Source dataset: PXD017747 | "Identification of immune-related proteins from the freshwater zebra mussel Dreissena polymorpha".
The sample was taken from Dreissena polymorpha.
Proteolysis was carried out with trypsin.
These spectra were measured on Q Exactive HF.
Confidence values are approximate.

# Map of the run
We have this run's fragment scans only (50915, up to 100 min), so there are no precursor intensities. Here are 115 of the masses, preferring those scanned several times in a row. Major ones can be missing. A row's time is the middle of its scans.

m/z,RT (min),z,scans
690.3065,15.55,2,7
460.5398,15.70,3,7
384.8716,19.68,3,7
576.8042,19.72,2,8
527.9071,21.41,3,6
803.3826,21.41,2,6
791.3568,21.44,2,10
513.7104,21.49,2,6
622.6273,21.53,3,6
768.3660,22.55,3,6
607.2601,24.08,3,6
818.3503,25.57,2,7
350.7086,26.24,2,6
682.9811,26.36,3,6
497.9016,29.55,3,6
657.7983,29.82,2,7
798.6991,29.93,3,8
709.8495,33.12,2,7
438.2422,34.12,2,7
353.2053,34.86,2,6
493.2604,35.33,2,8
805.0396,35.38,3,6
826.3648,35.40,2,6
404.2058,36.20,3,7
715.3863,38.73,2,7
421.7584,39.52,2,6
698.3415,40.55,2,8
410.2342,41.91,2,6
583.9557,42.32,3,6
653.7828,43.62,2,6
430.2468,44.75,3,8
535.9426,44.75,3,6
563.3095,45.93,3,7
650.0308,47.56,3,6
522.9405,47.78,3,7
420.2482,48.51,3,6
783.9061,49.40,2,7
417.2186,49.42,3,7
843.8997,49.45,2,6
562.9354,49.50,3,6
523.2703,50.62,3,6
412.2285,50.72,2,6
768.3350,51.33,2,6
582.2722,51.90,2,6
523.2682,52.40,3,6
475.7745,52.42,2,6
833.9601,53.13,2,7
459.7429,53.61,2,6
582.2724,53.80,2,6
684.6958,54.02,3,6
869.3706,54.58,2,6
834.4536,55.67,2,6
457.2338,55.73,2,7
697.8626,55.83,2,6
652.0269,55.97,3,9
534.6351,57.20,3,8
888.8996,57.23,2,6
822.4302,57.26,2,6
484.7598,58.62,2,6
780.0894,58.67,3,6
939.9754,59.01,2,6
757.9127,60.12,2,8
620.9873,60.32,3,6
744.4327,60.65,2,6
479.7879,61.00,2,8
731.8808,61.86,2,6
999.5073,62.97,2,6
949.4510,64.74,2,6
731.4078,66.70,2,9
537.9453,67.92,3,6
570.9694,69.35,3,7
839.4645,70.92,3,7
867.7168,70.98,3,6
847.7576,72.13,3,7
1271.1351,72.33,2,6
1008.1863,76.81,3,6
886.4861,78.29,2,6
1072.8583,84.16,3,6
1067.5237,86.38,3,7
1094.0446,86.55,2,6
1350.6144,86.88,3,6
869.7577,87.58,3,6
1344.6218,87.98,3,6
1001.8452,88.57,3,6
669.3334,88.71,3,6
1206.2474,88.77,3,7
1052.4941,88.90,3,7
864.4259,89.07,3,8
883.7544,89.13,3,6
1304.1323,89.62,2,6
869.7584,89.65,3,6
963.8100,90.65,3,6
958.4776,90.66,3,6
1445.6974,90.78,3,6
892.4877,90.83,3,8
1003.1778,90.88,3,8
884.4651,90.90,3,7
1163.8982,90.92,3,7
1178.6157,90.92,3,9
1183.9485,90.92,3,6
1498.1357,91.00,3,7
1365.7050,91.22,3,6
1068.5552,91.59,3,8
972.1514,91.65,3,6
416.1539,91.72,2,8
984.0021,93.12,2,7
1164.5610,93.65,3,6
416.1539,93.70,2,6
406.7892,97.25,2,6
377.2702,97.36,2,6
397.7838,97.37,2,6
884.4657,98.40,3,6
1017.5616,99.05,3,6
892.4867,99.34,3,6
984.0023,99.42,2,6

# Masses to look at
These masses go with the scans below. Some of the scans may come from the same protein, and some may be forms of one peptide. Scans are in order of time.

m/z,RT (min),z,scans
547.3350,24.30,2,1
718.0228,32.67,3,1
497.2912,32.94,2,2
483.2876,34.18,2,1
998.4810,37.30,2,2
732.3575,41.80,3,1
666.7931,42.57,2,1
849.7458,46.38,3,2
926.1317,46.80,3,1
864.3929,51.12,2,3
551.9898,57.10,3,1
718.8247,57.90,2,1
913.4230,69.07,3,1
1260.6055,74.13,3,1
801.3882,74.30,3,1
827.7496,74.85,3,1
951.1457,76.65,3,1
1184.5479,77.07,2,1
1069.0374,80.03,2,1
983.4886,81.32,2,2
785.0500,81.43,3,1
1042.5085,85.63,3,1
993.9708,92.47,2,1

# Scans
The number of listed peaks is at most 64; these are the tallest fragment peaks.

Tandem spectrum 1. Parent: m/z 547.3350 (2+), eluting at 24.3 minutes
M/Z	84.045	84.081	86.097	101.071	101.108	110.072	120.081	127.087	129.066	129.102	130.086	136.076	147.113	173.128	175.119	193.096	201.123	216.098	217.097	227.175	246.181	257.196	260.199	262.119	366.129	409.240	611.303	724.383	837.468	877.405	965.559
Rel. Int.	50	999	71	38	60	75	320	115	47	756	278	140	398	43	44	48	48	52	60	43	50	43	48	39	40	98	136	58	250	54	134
Assignment: KKLISDYVK
Confidence: very high, 99%
Peak assignments:
y1: 147.11
y2: 246.18
y3: 409.24
y5: 611.30
y6: 724.38
y7: 837.47
y8: 965.56
b2: 257.20
y1-H2O: 129.10
y1-NH3: 130.09
a1: 101.11
internal-SDY: 366.13
imm. K-NH3: 84.08
imm. L/I: 86.10
imm. Y: 136.08

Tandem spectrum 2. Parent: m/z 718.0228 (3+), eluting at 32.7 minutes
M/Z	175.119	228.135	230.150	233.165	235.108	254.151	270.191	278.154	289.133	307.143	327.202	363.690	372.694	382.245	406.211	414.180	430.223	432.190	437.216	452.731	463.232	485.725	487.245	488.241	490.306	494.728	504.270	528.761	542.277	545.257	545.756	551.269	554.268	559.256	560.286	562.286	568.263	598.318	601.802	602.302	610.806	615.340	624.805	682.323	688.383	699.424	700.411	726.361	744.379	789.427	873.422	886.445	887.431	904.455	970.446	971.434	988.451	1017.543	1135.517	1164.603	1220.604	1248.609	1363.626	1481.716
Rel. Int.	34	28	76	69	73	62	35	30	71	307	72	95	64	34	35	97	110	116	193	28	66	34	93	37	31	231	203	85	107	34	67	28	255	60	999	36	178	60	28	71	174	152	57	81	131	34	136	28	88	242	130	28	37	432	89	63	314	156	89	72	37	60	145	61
Assignment: RLC(cam)GKEEDFIDTKPGVC(cam)K
Confidence: very high, 99%
Peak assignments:
y2: 307.14
y3: 406.21
y4: 463.23
y5: 560.29
y6: 688.38
y7: 789.43
y8: 904.46
y8^2: 452.73
y9: 1017.54
y10: 1164.60
b2: 270.19
b3: 430.22
b4: 487.25
b5: 615.34
b6: 744.38
b6^2: 372.69
b7: 873.42
b7^2: 437.22
b8: 988.45
b8^2: 494.73
b9: 1135.52
b9^2: 568.26
b10: 1248.61
b10^2: 624.81
b11: 1363.63
b11^2: 682.32
y2-H2O: 289.13
y8-H2O: 886.45
y8-NH3: 887.43
b5-NH3: 598.32
b6-H2O^2: 363.69
b8-H2O: 970.45
b8-NH3: 971.43
b8-H2O^2: 485.73
b9-H2O^2: 559.26
a10: 1220.60
internal-TK: 230.15
internal-PGV: 254.15
internal-TKP: 327.20
internal-KPGV: 382.25
internal-PGVC(cam): 414.18

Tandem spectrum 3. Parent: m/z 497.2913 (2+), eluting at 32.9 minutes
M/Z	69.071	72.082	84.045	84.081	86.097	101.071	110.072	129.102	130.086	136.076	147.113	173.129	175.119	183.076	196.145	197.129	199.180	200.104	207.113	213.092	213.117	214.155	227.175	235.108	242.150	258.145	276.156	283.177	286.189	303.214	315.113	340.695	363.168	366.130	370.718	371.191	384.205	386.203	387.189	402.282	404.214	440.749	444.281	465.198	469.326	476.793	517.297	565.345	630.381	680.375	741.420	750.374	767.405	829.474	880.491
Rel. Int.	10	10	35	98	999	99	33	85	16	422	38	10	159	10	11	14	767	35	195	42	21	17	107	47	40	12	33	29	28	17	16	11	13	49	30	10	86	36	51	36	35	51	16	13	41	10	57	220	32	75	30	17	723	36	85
Assignment: LISDYVKR
Confidence: very high, 99%
Peak assignments:
y1: 175.12
y2: 303.21
y3: 402.28
y4: 565.35
y4^2: 283.18
y5: 680.38
y6: 767.41
y6^2: 384.21
y7: 880.49
y7^2: 440.75
b2: 227.18
y2-NH3: 286.19
y6-NH3: 750.37
a2: 199.18
internal-SDY: 366.13
internal-SDYV: 465.20
imm. V: 72.08
imm. K-NH3: 84.08
imm. L/I: 86.10
imm. Y: 136.08

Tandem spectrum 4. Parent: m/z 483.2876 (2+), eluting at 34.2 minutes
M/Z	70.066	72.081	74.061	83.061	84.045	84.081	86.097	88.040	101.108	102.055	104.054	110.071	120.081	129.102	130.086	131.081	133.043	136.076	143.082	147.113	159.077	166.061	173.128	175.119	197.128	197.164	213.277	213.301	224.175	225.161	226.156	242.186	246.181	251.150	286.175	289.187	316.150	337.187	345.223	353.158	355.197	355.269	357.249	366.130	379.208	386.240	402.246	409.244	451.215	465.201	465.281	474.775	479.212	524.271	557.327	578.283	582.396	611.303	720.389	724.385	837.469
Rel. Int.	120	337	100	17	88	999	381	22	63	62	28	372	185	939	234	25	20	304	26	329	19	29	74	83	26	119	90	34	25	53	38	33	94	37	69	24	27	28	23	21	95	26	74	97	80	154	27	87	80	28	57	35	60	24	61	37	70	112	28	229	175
Against scan 1, the neutral mass is about 128.09 Da lighter. The peaks in common include that scan's y1, y2, y3, y5, y6 and y7.
Assignment: KLISDYVK
Confidence: very high, 99%
Peak assignments:
y1: 147.11
y2: 246.18
y3: 409.24
y4: 524.27
y5: 611.30
y6: 724.39
y7: 837.47
b2: 242.19
b3: 355.27
b5: 557.33
b6: 720.39
y1-H2O: 129.10
y1-NH3: 130.09
b2-H2O: 224.18
b2-NH3: 225.16
a1: 101.11
precursor-NH3^2: 474.78
internal-ISD: 316.15
internal-SDY: 366.13
internal-ISDY: 479.21
imm. V: 72.08
imm. K-NH3: 84.08
imm. L/I: 86.10
imm. D: 88.04
imm. Y: 136.08

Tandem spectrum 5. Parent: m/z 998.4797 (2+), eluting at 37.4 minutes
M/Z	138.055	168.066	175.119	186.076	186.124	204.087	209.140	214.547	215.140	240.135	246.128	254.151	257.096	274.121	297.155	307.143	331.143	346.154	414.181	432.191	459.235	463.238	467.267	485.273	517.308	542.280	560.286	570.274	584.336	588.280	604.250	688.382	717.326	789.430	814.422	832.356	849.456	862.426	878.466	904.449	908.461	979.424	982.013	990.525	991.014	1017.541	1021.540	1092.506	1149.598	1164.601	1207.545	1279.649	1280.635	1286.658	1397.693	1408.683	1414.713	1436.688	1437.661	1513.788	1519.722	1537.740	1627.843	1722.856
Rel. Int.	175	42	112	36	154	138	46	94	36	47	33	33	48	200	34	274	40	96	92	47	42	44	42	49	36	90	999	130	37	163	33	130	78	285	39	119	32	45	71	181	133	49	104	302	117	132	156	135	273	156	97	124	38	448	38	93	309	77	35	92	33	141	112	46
Against scan 2, the neutral mass is about 156.10 Da lighter. The peaks in common include scan 2's y2, y4, y5, y6, y7, y8, y9 and y10. Shifted by that mass: scan 2's b3 to 274.12 (b2 here), b4 to 331.14 (b3 here), b5 to 459.24 (b4 here), b6 to 588.28 (b5 here), b7 to 717.33 (b6 here).
Assignment: LC(cam)GKEEDFIDTKPGVC(cam)K
Confidence: very high, 99%
Peak assignments:
y2: 307.14
y4: 463.24
y5: 560.29
y6: 688.38
y7: 789.43
y8: 904.45
y9: 1017.54
y10: 1164.60
y11: 1279.65
y12: 1408.68
y13: 1537.74
y15: 1722.86
b2: 274.12
b3: 331.14
b4: 459.24
b5: 588.28
b6: 717.33
b7: 832.36
b8: 979.42
b9: 1092.51
b10: 1207.55
b12: 1436.69
y13-H2O: 1519.72
b5-H2O: 570.27
a2: 246.13
internal-GK: 186.12
internal-PGV: 254.15
internal-C(cam)GK: 346.15
internal-PGVC(cam): 414.18

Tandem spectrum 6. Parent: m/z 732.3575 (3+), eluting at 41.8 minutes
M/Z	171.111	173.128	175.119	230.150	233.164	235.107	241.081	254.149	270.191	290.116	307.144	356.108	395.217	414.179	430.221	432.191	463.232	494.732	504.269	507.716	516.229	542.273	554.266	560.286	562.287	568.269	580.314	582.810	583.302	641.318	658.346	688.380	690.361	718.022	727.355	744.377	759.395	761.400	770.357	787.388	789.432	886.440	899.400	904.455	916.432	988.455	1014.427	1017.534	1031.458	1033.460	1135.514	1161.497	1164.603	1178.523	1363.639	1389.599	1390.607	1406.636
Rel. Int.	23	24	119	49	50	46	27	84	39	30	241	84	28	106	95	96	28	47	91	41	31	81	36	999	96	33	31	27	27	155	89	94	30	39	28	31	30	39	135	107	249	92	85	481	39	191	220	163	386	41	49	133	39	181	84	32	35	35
Relative to scan 2, this peptide measures about 43.00 Da heavier. Recurring here: that scan's y2, y4, y5, y6, y7, y8, y9 and y10. Moved by the same mass, divided by the ion's charge: that scan's b5 to 658.35, b6 to 787.39, b7 to 916.43, b8 to 1031.46, b8^2 to 516.23.
Assignment: RLC(cam)GK(carb)EEDFIDTKPGVC(cam)K
Confidence: high, 90%
Peak assignments:
y2: 307.14
y4: 463.23
y5: 560.29
y6: 688.38
y7: 789.43
y7^2: 395.22
y8: 904.46
y9: 1017.53
y10: 1164.60
y10^2: 582.81
b2: 270.19
b3: 430.22
b5: 658.35
b6: 787.39
b7: 916.43
b8: 1031.46
b8^2: 516.23
b9: 1178.52
b11: 1406.64
y2-NH3: 290.12
y8-H2O: 886.44
b5-NH3: 641.32
b6-NH3: 770.36
b7-NH3: 899.40
b8-NH3: 1014.43
b8-NH3^2: 507.72
b9-NH3: 1161.50
b11-NH3: 1389.60
a6: 759.40
internal-TK: 230.15
internal-PGV: 254.15
internal-PGVC(cam): 414.18
b11-NH3+i: 1390.61

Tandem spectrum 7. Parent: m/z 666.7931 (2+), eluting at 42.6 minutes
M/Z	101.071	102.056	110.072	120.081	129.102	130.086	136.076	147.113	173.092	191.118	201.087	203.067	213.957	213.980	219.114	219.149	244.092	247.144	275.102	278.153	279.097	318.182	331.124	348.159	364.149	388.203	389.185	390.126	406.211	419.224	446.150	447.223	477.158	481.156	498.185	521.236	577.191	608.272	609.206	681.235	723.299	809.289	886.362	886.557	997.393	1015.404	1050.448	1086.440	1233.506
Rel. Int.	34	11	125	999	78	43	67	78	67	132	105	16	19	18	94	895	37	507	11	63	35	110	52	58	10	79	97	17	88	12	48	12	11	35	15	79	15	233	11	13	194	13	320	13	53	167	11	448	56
Assignment: VFAEYDSDQMK
Confidence: very high, 99%
Peak assignments:
y1: 147.11
y2: 278.15
y3: 406.21
y4: 521.24
y5: 608.27
y6: 723.30
y7: 886.36
y8: 1015.40
y9: 1086.44
y10: 1233.51
b2: 247.14
b3: 318.18
b4: 447.22
y1-H2O: 129.10
y1-NH3: 130.09
y3-H2O: 388.20
y3-NH3: 389.19
y8-H2O: 997.39
a2: 219.15
internal-AE-CO: 173.09
internal-FA-CO: 191.12
internal-AE: 201.09
internal-DS: 203.07
internal-FA: 219.11
internal-DQ: 244.09
internal-YD: 279.10
internal-SDQ: 331.12
internal-AEY: 364.15
internal-DSDQ: 446.15
internal-YDSD: 481.16
imm. Q: 101.07
imm. E: 102.06
imm. F: 120.08
imm. Y: 136.08

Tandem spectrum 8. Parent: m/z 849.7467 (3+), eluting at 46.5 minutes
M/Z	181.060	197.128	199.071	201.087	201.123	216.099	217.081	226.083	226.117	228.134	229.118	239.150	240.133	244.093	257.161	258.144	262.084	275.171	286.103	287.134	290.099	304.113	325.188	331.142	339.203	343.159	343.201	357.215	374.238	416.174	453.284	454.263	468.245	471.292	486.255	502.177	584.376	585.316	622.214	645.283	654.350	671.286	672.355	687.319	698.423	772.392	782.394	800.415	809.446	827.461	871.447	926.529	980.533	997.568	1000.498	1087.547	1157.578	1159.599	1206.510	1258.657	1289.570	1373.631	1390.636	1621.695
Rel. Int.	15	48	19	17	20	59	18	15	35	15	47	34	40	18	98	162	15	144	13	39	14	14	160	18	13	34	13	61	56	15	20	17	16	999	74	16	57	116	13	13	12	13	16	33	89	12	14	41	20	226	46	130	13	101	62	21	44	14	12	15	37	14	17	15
Assignment: LDKEVSQAESSDTC(cam)AVENIPVQK
Confidence: very high, 99%
Peak assignments:
y2: 275.17
y3: 374.24
y4: 471.29
y5: 584.38
y6: 698.42
y7: 827.46
y8: 926.53
y9: 997.57
y10: 1157.58
y11: 1258.66
b2: 229.12
b3: 357.22
b4: 486.26
b5: 585.32
b6: 672.36
b7: 800.42
b8: 871.45
b9: 1000.50
b12: 1289.57
b13: 1390.64
b15: 1621.70
y2-H2O: 257.16
y2-NH3: 258.14
y4-H2O: 453.28
y4-NH3: 454.26
y7-H2O: 809.45
y9-NH3: 980.53
b3-H2O: 339.20
b4-H2O: 468.25
b6-H2O: 654.35
b7-H2O: 782.39
b13-NH3^2: 687.32
a2: 201.12
internal-PV: 197.13
internal-ES-H2O: 199.07
internal-AE: 201.09
internal-SQ: 216.10
internal-ES: 217.08
internal-EN-H2O: 226.08
internal-NI: 228.13
internal-EN: 244.09
internal-TC(cam): 262.08
internal-ESS-H2O: 286.10
internal-SQA: 287.13
internal-SSD: 290.10
internal-ESS: 304.11
internal-NIP: 325.19
internal-C(cam)AV: 331.14
internal-VEN: 343.16
internal-SQAE: 416.17

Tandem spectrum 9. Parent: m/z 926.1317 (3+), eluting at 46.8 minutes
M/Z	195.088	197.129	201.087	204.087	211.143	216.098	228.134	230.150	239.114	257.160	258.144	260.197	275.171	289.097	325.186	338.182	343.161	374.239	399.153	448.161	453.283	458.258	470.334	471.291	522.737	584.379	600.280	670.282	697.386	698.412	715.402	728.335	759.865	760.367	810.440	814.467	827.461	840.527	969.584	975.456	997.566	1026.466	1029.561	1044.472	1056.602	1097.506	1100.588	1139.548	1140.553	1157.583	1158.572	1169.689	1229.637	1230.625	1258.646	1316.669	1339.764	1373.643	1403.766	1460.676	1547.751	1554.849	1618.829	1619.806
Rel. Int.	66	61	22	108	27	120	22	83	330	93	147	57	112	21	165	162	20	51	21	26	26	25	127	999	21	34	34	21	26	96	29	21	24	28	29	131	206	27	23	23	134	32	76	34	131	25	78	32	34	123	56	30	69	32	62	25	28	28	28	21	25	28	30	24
Compared with scan 8, this peptide measures about 229.16 Da heavier. Recurring here: that scan's y3, y4, y5, y6, y7, y9, y10 and y11. Shifted by that mass: scan 8's b4 to 715.40 (b6 here), b5 to 814.47 (b7 here), b7 to 1029.56 (b9 here), b8 to 1100.59 (b10 here), b9 to 1229.64 (b11 here).
Assignment: TKLDKEVSQAESSDTC(cam)AVENIPVQK
Confidence: very high, 99%
Peak assignments:
y2: 275.17
y3: 374.24
y4: 471.29
y5: 584.38
y6: 698.41
y7: 827.46
y9: 997.57
y10: 1157.58
y11: 1258.65
y14: 1547.75
b2: 230.15
b4: 458.26
b6: 715.40
b7: 814.47
b9: 1029.56
b10: 1100.59
b11: 1229.64
b12: 1316.67
b14^2: 759.87
b18^2: 975.46
y2-H2O: 257.16
y2-NH3: 258.14
y4-H2O: 453.28
y7-NH3: 810.44
y10-NH3: 1140.55
b6-H2O: 697.39
internal-PV: 197.13
internal-AE: 201.09
internal-IP: 211.14
internal-SQ: 216.10
internal-NI: 228.13
internal-NIP: 325.19
internal-VEN: 343.16
b14^2+i: 760.37

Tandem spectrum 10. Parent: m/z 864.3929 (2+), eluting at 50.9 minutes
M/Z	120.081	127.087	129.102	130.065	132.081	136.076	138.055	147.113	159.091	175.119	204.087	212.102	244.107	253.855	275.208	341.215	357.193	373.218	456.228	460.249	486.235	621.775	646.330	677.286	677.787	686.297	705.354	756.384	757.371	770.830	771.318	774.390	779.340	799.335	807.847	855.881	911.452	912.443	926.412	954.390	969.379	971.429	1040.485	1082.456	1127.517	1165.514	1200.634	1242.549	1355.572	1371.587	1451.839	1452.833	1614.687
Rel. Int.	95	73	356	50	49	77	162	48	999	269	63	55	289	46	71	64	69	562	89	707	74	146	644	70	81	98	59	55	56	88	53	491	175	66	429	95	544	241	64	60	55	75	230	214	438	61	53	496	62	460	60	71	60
Assignment: IGWEDSEHQWSPTR
Confidence: very high, 99%
Peak assignments:
y1: 175.12
y3: 373.22
y4: 460.25
y5: 646.33
y6: 774.39
y7: 911.45
y7^2: 456.23
y8: 1040.49
y9: 1127.52
y10: 1242.55
y10^2: 621.78
y11: 1371.59
y11^2: 686.30
y12^2: 779.34
y13: 1614.69
y13^2: 807.85
b3: 357.19
b4: 486.24
b8: 954.39
b9: 1082.46
b11: 1355.57
y6-H2O: 756.38
y6-NH3: 757.37
y11-H2O^2: 677.29
y11-NH3^2: 677.79
y12-NH3^2: 770.83
b7-H2O: 799.34
precursor-NH3^2: 855.88
internal-GW: 244.11
imm. W: 159.09

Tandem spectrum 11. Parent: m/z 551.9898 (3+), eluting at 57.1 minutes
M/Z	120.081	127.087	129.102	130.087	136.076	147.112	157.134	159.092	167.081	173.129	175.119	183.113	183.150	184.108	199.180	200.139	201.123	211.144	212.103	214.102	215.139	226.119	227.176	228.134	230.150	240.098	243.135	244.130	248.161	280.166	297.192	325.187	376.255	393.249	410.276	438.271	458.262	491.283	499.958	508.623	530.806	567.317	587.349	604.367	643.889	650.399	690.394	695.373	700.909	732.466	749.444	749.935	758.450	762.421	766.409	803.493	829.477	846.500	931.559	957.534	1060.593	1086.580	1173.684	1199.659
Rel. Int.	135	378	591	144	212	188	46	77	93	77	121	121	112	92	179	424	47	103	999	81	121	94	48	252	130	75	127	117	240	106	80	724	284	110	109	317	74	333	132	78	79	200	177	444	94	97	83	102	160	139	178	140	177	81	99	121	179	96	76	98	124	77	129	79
Assignment: unassigned

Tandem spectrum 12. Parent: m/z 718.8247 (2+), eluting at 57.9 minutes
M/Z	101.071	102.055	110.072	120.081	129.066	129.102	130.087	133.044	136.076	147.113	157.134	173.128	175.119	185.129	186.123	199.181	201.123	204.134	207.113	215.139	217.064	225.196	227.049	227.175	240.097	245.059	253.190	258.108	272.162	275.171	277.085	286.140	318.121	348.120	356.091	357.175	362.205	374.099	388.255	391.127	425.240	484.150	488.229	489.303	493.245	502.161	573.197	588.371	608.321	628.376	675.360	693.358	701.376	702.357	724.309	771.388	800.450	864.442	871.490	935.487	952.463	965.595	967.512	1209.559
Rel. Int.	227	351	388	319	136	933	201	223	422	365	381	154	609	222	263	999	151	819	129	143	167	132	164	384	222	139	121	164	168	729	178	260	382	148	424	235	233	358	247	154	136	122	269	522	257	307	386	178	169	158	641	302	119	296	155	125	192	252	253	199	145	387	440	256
Assignment: C(pyrocam)TEQAM(ox)EVTLAGK
Confidence: moderate, 75%
Peak assignments:
y1: 147.11
y2: 204.13
y3: 275.17
y4: 388.26
y5: 489.30
y6: 588.37
y8: 864.44
y9: 935.49
b2: 245.06
b3: 374.10
b4: 502.16
b5: 573.20
y1-H2O: 129.10
y1-NH3: 130.09
y2-H2O: 186.12
y8-CH4SO: 800.45
y9-CH4SO: 871.49
b2-H2O: 227.05
b3-H2O: 356.09
b4-H2O: 484.15
a2: 217.06
internal-AM(ox)E: 348.12
imm. Q: 101.07
imm. E: 102.06

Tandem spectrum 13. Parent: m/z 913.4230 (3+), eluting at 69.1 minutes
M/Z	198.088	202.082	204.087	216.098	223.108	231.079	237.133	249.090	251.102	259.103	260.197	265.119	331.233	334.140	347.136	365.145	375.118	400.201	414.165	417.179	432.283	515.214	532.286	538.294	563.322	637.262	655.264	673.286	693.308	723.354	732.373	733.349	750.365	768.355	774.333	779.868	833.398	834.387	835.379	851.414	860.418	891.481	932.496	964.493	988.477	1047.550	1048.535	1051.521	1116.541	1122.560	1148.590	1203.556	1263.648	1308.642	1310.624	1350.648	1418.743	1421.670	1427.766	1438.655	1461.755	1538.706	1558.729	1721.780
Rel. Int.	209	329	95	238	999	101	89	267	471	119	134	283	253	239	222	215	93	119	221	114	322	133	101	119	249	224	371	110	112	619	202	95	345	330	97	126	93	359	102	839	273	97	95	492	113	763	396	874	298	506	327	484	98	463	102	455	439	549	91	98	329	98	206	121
Assignment: SYYTGTIVNSNTEGEASIQC(cam)MTAIK
Confidence: very high, 99%
Peak assignments:
y2: 260.20
y3: 331.23
y4: 432.28
y5: 563.32
y6: 723.35
y7: 851.41
y8: 964.49
y9: 1051.52
y10: 1122.56
y12: 1308.64
y14: 1538.71
b2: 251.10
b3: 414.17
b4: 515.21
b6: 673.29
y7-H2O: 833.40
y7-NH3: 834.39
y16-H2O: 1721.78
b6-H2O: 655.26
b7-H2O: 768.36
a2: 223.11
internal-NS: 202.08
internal-YT: 265.12
Apparently also in the isolation window: TNMAM(ox)LTPSIPDYTVR (2+), giving b2 216.10, b3 347.14, y4 538.29, y9 1047.55, y10 1148.59

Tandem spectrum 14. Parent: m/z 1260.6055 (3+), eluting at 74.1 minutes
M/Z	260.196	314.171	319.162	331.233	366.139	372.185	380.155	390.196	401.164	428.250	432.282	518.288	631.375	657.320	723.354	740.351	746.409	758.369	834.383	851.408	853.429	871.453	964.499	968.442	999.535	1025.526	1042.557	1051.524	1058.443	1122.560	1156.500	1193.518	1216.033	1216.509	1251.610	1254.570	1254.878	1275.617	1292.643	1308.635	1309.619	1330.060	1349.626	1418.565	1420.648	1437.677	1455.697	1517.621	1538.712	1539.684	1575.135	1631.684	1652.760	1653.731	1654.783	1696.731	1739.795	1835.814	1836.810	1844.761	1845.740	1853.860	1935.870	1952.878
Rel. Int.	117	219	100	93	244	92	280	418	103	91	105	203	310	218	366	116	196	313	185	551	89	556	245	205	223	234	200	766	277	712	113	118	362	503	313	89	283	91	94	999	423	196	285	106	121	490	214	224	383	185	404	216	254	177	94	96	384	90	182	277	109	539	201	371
Assignment: unknown

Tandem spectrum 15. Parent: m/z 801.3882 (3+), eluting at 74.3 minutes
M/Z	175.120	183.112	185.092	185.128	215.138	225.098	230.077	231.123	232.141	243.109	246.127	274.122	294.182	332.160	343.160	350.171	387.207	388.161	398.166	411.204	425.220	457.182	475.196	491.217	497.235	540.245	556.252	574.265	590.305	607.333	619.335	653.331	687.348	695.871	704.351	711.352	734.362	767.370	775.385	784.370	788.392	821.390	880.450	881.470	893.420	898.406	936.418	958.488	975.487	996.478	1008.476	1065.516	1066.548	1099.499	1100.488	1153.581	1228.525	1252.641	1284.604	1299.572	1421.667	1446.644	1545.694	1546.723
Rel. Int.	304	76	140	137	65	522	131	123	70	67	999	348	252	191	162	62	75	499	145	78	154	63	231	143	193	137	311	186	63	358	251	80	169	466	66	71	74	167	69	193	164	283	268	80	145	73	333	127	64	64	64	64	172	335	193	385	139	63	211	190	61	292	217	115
Assignment: C(cam)LLDNIKVFAEYDSDQMKGR
Confidence: very high, 99%
Peak assignments:
y1: 175.12
y2: 232.14
y5: 619.34
y6: 734.36
y7: 821.39
y7^2: 411.20
y8: 936.42
y9: 1099.50
y10: 1228.53
y11: 1299.57
y12: 1446.64
y13: 1545.69
y17^2: 1008.48
b2: 274.12
b3: 387.21
b6-H2O: 711.35
a2: 246.13
internal-LDN: 343.16

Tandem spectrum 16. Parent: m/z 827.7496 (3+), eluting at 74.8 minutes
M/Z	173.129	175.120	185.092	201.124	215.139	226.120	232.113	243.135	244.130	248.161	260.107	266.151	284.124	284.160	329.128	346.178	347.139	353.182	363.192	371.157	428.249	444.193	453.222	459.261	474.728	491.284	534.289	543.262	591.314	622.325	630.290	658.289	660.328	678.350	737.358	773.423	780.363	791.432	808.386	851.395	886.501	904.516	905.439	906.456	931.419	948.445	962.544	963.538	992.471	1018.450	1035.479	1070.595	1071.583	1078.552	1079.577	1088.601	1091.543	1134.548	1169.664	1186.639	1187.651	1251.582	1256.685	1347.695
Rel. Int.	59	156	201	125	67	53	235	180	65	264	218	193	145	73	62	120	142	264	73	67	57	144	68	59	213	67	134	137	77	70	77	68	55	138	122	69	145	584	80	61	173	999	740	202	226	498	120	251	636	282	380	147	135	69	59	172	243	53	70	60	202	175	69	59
Assignment: none found

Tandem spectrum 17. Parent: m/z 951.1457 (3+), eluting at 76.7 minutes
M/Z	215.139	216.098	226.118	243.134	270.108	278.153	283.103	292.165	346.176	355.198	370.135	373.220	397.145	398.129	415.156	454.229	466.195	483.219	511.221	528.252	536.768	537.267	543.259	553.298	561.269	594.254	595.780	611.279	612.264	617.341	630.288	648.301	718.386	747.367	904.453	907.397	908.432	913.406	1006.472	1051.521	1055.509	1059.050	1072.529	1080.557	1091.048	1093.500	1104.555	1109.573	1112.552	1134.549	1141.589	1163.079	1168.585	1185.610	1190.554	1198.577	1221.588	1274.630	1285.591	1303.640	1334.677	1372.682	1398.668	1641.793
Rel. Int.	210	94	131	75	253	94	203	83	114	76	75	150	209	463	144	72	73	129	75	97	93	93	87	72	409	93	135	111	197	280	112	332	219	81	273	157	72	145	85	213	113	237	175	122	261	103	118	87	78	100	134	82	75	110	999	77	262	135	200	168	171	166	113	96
Assignment: EISQEKK(carb)DAIYSILPSVC(cam)VSPADMK
Confidence: very low, 35%
Other possibilities: EISQEK(carb)KDAIYSILPSVC(cam)VSPADMK [very low, 35%]; (carb)-EISQEKKDAIYSILPSVC(cam)VSPADMK [very low, 10%]
Peak assignments under the best match:
y2: 278.15
y5: 561.27
y6: 648.30
y7: 747.37
y8: 907.40
y9: 1006.47
y10: 1093.50
y11: 1190.55
y11^2: 595.78
y12: 1303.64
b2: 243.13
b9: 1072.53
b9^2: 536.77
b10: 1185.61
y5-H2O: 543.26
y6-H2O: 630.29
b9-NH3: 1055.51
b9-NH3^2: 528.25
b10-NH3: 1168.59
a2: 215.14
internal-VSPA: 355.20
b9^2+i: 537.27

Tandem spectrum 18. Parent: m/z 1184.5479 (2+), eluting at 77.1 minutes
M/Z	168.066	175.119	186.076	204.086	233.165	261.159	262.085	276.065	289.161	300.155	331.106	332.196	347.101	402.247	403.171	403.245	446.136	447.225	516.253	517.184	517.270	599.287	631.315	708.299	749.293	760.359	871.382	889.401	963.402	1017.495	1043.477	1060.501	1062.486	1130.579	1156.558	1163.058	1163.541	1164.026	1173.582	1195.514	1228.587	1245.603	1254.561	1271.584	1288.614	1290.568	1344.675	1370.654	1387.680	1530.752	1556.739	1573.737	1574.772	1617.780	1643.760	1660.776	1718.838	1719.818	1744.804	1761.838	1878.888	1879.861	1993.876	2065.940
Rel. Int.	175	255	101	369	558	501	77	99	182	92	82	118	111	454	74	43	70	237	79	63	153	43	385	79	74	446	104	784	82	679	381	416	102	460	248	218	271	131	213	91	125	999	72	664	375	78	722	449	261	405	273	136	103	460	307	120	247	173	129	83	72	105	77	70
Assignment: FLADC(cam)TSWVDIK(carb)EENDLNR
Confidence: high, 90%
Peak assignments:
y1: 175.12
y2: 289.16
y3: 402.25
y4: 517.27
y5: 631.32
y6: 760.36
y7: 889.40
y8: 1060.50
y9: 1173.58
y10: 1288.61
y11: 1387.68
y13: 1660.78
y14: 1761.84
b2: 261.16
b3: 332.20
b4: 447.23
b6: 708.30
b10: 1195.51
y7-H2O: 871.38
y8-NH3: 1043.48
y9-NH3: 1156.56
y10-NH3: 1271.58
y11-NH3: 1370.65
y12-NH3: 1556.74
y13-NH3: 1643.76
y14-NH3: 1744.80
b8-H2O: 963.40
b11-H2O: 1290.57
a2: 233.17
internal-C(cam)T: 262.09
internal-DC(cam): 276.07
internal-LAD: 300.16
internal-ADC(cam): 347.10

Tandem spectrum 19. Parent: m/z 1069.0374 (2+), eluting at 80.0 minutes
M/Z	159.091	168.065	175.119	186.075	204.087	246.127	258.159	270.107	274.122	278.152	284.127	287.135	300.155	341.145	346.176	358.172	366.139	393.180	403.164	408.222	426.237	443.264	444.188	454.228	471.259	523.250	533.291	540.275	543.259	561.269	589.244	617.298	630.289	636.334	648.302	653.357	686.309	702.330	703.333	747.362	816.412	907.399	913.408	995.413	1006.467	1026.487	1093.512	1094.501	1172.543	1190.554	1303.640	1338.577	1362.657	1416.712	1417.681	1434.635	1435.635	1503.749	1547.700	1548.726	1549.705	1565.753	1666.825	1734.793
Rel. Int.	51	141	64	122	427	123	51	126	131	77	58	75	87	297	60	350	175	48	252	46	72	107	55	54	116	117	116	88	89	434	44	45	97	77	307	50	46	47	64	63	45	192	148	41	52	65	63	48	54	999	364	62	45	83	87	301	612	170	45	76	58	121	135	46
Assignment: K(carb)DAIYSILPSVC(cam)VSPADMK
Confidence: high, 90%
Peak assignments:
y2: 278.15
y3: 393.18
y5: 561.27
y6: 648.30
y7: 747.36
y8: 907.40
y9: 1006.47
y10: 1093.51
y11: 1190.55
y12: 1303.64
y13: 1416.71
y14: 1503.75
y15: 1666.83
b2: 287.14
b3: 358.17
b4: 471.26
y5-H2O: 543.26
y6-H2O: 630.29
y11-H2O: 1172.54
b2-NH3: 270.11
b3-NH3: 341.15
b4-NH3: 454.23
b5-NH3: 617.30
b6-H2O: 703.33
b7-H2O: 816.41
a4: 443.26
internal-DAI: 300.16
internal-PSVC(cam): 444.19

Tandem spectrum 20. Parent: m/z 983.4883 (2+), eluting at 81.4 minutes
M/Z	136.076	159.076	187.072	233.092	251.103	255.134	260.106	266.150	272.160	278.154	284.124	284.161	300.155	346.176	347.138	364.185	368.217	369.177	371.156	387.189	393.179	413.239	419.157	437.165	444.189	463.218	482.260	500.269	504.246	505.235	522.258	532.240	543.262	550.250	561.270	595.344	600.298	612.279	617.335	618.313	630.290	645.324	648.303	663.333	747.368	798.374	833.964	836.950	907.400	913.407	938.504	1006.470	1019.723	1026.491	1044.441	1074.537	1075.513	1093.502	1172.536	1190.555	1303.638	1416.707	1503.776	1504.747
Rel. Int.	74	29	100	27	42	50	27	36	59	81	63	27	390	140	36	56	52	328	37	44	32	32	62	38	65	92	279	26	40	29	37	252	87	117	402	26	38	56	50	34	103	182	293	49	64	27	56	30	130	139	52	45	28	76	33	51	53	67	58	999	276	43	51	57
Compared with scan 19, the neutral mass is about 171.10 Da lighter. Recurring here: scan 19's y5, y6, y7, y8, y9, y10, y11 and y12. Shifted by that mass: scan 19's b3 to 187.07 (b2 here), b4 to 300.16 (b3 here).
Assignment: DAIYSILPSVC(cam)VSPADMK
Confidence: very high, 99%
Peak assignments:
y2: 278.15
y3: 393.18
y5: 561.27
y6: 648.30
y7: 747.37
y8: 907.40
y9: 1006.47
y10: 1093.50
y11: 1190.56
y12: 1303.64
b2: 187.07
b3: 300.16
b4: 463.22
b5: 550.25
b6: 663.33
y5-H2O: 543.26
y6-H2O: 630.29
y11-H2O: 1172.54
b5-H2O: 532.24
b6-H2O: 645.32
a2: 159.08
a3: 272.16
a5: 522.26
internal-YS-H2O: 233.09
internal-YS: 251.10
internal-VC(cam): 260.11
internal-PSV-H2O: 266.15
internal-PAD: 284.12
internal-PSV: 284.16
internal-IYS-H2O: 346.18
internal-SVC(cam): 347.14
internal-IYS: 364.19
internal-SPAD: 371.16
internal-PSVC(cam): 444.19
imm. Y: 136.08

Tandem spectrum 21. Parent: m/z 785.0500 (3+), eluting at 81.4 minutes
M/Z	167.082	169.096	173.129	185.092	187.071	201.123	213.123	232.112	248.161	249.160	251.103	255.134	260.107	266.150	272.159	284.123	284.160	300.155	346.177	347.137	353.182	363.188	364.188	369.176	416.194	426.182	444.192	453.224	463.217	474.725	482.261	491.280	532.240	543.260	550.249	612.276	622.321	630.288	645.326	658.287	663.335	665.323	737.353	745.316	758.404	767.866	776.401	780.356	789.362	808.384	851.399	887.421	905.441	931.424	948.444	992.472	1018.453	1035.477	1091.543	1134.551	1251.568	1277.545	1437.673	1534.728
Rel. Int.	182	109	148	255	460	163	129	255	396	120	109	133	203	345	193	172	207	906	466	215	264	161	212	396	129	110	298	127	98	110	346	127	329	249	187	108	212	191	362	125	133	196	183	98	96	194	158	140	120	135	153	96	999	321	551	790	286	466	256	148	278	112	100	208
Assignment: not identified

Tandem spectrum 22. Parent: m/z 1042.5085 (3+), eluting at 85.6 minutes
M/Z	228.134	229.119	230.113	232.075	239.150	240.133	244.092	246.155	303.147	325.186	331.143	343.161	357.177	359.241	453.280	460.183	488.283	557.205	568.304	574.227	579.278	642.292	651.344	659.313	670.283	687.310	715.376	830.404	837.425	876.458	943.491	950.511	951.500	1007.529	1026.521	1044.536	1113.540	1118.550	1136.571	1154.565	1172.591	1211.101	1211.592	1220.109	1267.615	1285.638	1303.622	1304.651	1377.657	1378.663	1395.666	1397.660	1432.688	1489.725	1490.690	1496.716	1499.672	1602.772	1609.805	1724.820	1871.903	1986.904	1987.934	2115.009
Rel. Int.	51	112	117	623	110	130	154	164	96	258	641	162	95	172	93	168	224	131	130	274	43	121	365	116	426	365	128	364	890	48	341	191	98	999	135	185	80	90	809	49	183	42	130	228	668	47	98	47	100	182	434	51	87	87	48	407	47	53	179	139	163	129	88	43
Assignment: C(cam)AVENIPVQKDFDLTQMEGIWYEIAR
Confidence: very high, 99%
Peak assignments:
y2: 246.16
y3: 359.24
y4: 488.28
y5: 651.34
y6: 837.43
y7: 950.51
y8: 1007.53
y9: 1136.57
y10: 1267.62
y11: 1395.67
y12: 1496.72
y13: 1609.81
y14: 1724.82
y15: 1871.90
y16: 1986.90
y17: 2115.01
y20^2: 1220.11
b2: 232.08
b3: 331.14
b4: 460.18
b5: 574.23
b6: 687.31
y9-H2O: 1118.55
y11-H2O: 1377.66
y11-NH3: 1378.66
y18-NH3^2: 1113.54
y20-H2O^2: 1211.10
y20-NH3^2: 1211.59
b5-NH3: 557.21
b6-NH3: 670.28
b13-NH3: 1499.67
a3: 303.15
a6: 659.31
internal-NI: 228.13
internal-VE: 229.12
internal-TQ: 230.11
internal-EN: 244.09
internal-NIP: 325.19
internal-VEN: 343.16
internal-ENI: 357.18
internal-PVQK: 453.28
internal-PVQKD: 568.30
internal-PVQKDF: 715.38

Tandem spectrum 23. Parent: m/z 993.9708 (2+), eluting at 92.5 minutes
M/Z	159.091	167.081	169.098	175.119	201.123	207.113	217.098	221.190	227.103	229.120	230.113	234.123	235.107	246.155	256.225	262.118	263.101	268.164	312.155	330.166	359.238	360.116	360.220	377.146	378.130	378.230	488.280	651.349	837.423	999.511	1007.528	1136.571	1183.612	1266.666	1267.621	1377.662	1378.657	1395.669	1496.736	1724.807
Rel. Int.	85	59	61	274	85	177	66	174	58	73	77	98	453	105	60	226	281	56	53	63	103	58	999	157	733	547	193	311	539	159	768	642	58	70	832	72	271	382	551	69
Compared with scan 22, the neutral mass is about 1138.58 Da lighter. The peaks in common include that scan's y5, y6, y8, y9, y10, y11, y12 and y14.
Assignment: DFDLTQMEGIWYEIAR
Confidence: very high, 99%
Peak assignments:
y1: 175.12
y2: 246.16
y3: 359.24
y4: 488.28
y5: 651.35
y6: 837.42
y8: 1007.53
y9: 1136.57
y10: 1267.62
y11: 1395.67
y12: 1496.74
y14: 1724.81
b2: 263.10
b3: 378.13
y11-H2O: 1377.66
y11-NH3: 1378.66
b3-H2O: 360.12
a2: 235.11
internal-DL-CO: 201.12
internal-DL: 229.12
internal-TQ: 230.11
internal-DLT-H2O: 312.16
internal-DLT: 330.17
imm. W: 159.09

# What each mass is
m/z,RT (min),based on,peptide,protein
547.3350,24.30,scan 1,KKLISDYVK,Uncharacterized protein (A0A9D4J1D9)
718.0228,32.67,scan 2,RLC(cam)GKEEDFIDTKPGVC(cam)K,Uncharacterized protein (A0A9D4J1D9)
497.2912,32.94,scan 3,LISDYVKR,Uncharacterized protein (A0A9D4J1D9)
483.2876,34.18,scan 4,KLISDYVK,Uncharacterized protein (A0A9D4J1D9)
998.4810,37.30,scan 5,LC(cam)GKEEDFIDTKPGVC(cam)K,Uncharacterized protein (A0A9D4J1D9)
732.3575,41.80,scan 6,RLC(cam)GK(carb)EEDFIDTKPGVC(cam)K,Uncharacterized protein (A0A9D4J1D9)
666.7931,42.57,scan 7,VFAEYDSDQMK,Uncharacterized protein (A0A9D4J1D9)
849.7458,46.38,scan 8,LDKEVSQAESSDTC(cam)AVENIPVQK,Uncharacterized protein (A0A9D4J1D9)
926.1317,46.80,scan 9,TKLDKEVSQAESSDTC(cam)AVENIPVQK,Uncharacterized protein (A0A9D4J1D9)
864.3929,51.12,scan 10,IGWEDSEHQWSPTR,Uncharacterized protein (A0A9D4J1D9)
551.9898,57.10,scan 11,no label,-
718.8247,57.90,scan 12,C(pyrocam)TEQAM(ox)EVTLAGK (uncertain),"Uncharacterized protein (A0A9D4J1D9), if the peptide is right"
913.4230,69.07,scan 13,SYYTGTIVNSNTEGEASIQC(cam)MTAIK,Uncharacterized protein (A0A9D4J1D9)
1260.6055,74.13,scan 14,no label,-
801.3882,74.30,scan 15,C(cam)LLDNIKVFAEYDSDQMKGR,Uncharacterized protein (A0A9D4J1D9)
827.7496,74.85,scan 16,no label,-
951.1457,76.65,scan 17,EISQEKK(carb)DAIYSILPSVC(cam)VSPADMK (site uncertain),Uncharacterized protein (A0A9D4J1D9)
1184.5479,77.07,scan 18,FLADC(cam)TSWVDIK(carb)EENDLNR,Uncharacterized protein (A0A9D4J1D9)
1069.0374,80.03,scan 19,K(carb)DAIYSILPSVC(cam)VSPADMK,Uncharacterized protein (A0A9D4J1D9)
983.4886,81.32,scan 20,DAIYSILPSVC(cam)VSPADMK,Uncharacterized protein (A0A9D4J1D9)
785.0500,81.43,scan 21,no label,-
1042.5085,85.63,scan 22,C(cam)AVENIPVQKDFDLTQMEGIWYEIAR,Uncharacterized protein (A0A9D4J1D9)
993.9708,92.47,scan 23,DFDLTQMEGIWYEIAR,Uncharacterized protein (A0A9D4J1D9)

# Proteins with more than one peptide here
- Scans 1, 2, 3, 4, 5, 6, 7, 8, 9, 10, 13, 15, 17, 18, 19, 20, 22 and 23: 17 peptides of Uncharacterized protein (DPMN_145644, A0A9D4J1D9). These scans cover residues 195-204, 208-225, 238-278, 304-328, 347-360, 398-422 and 426-464 of its 667 residues. Scan 12 may belong here too.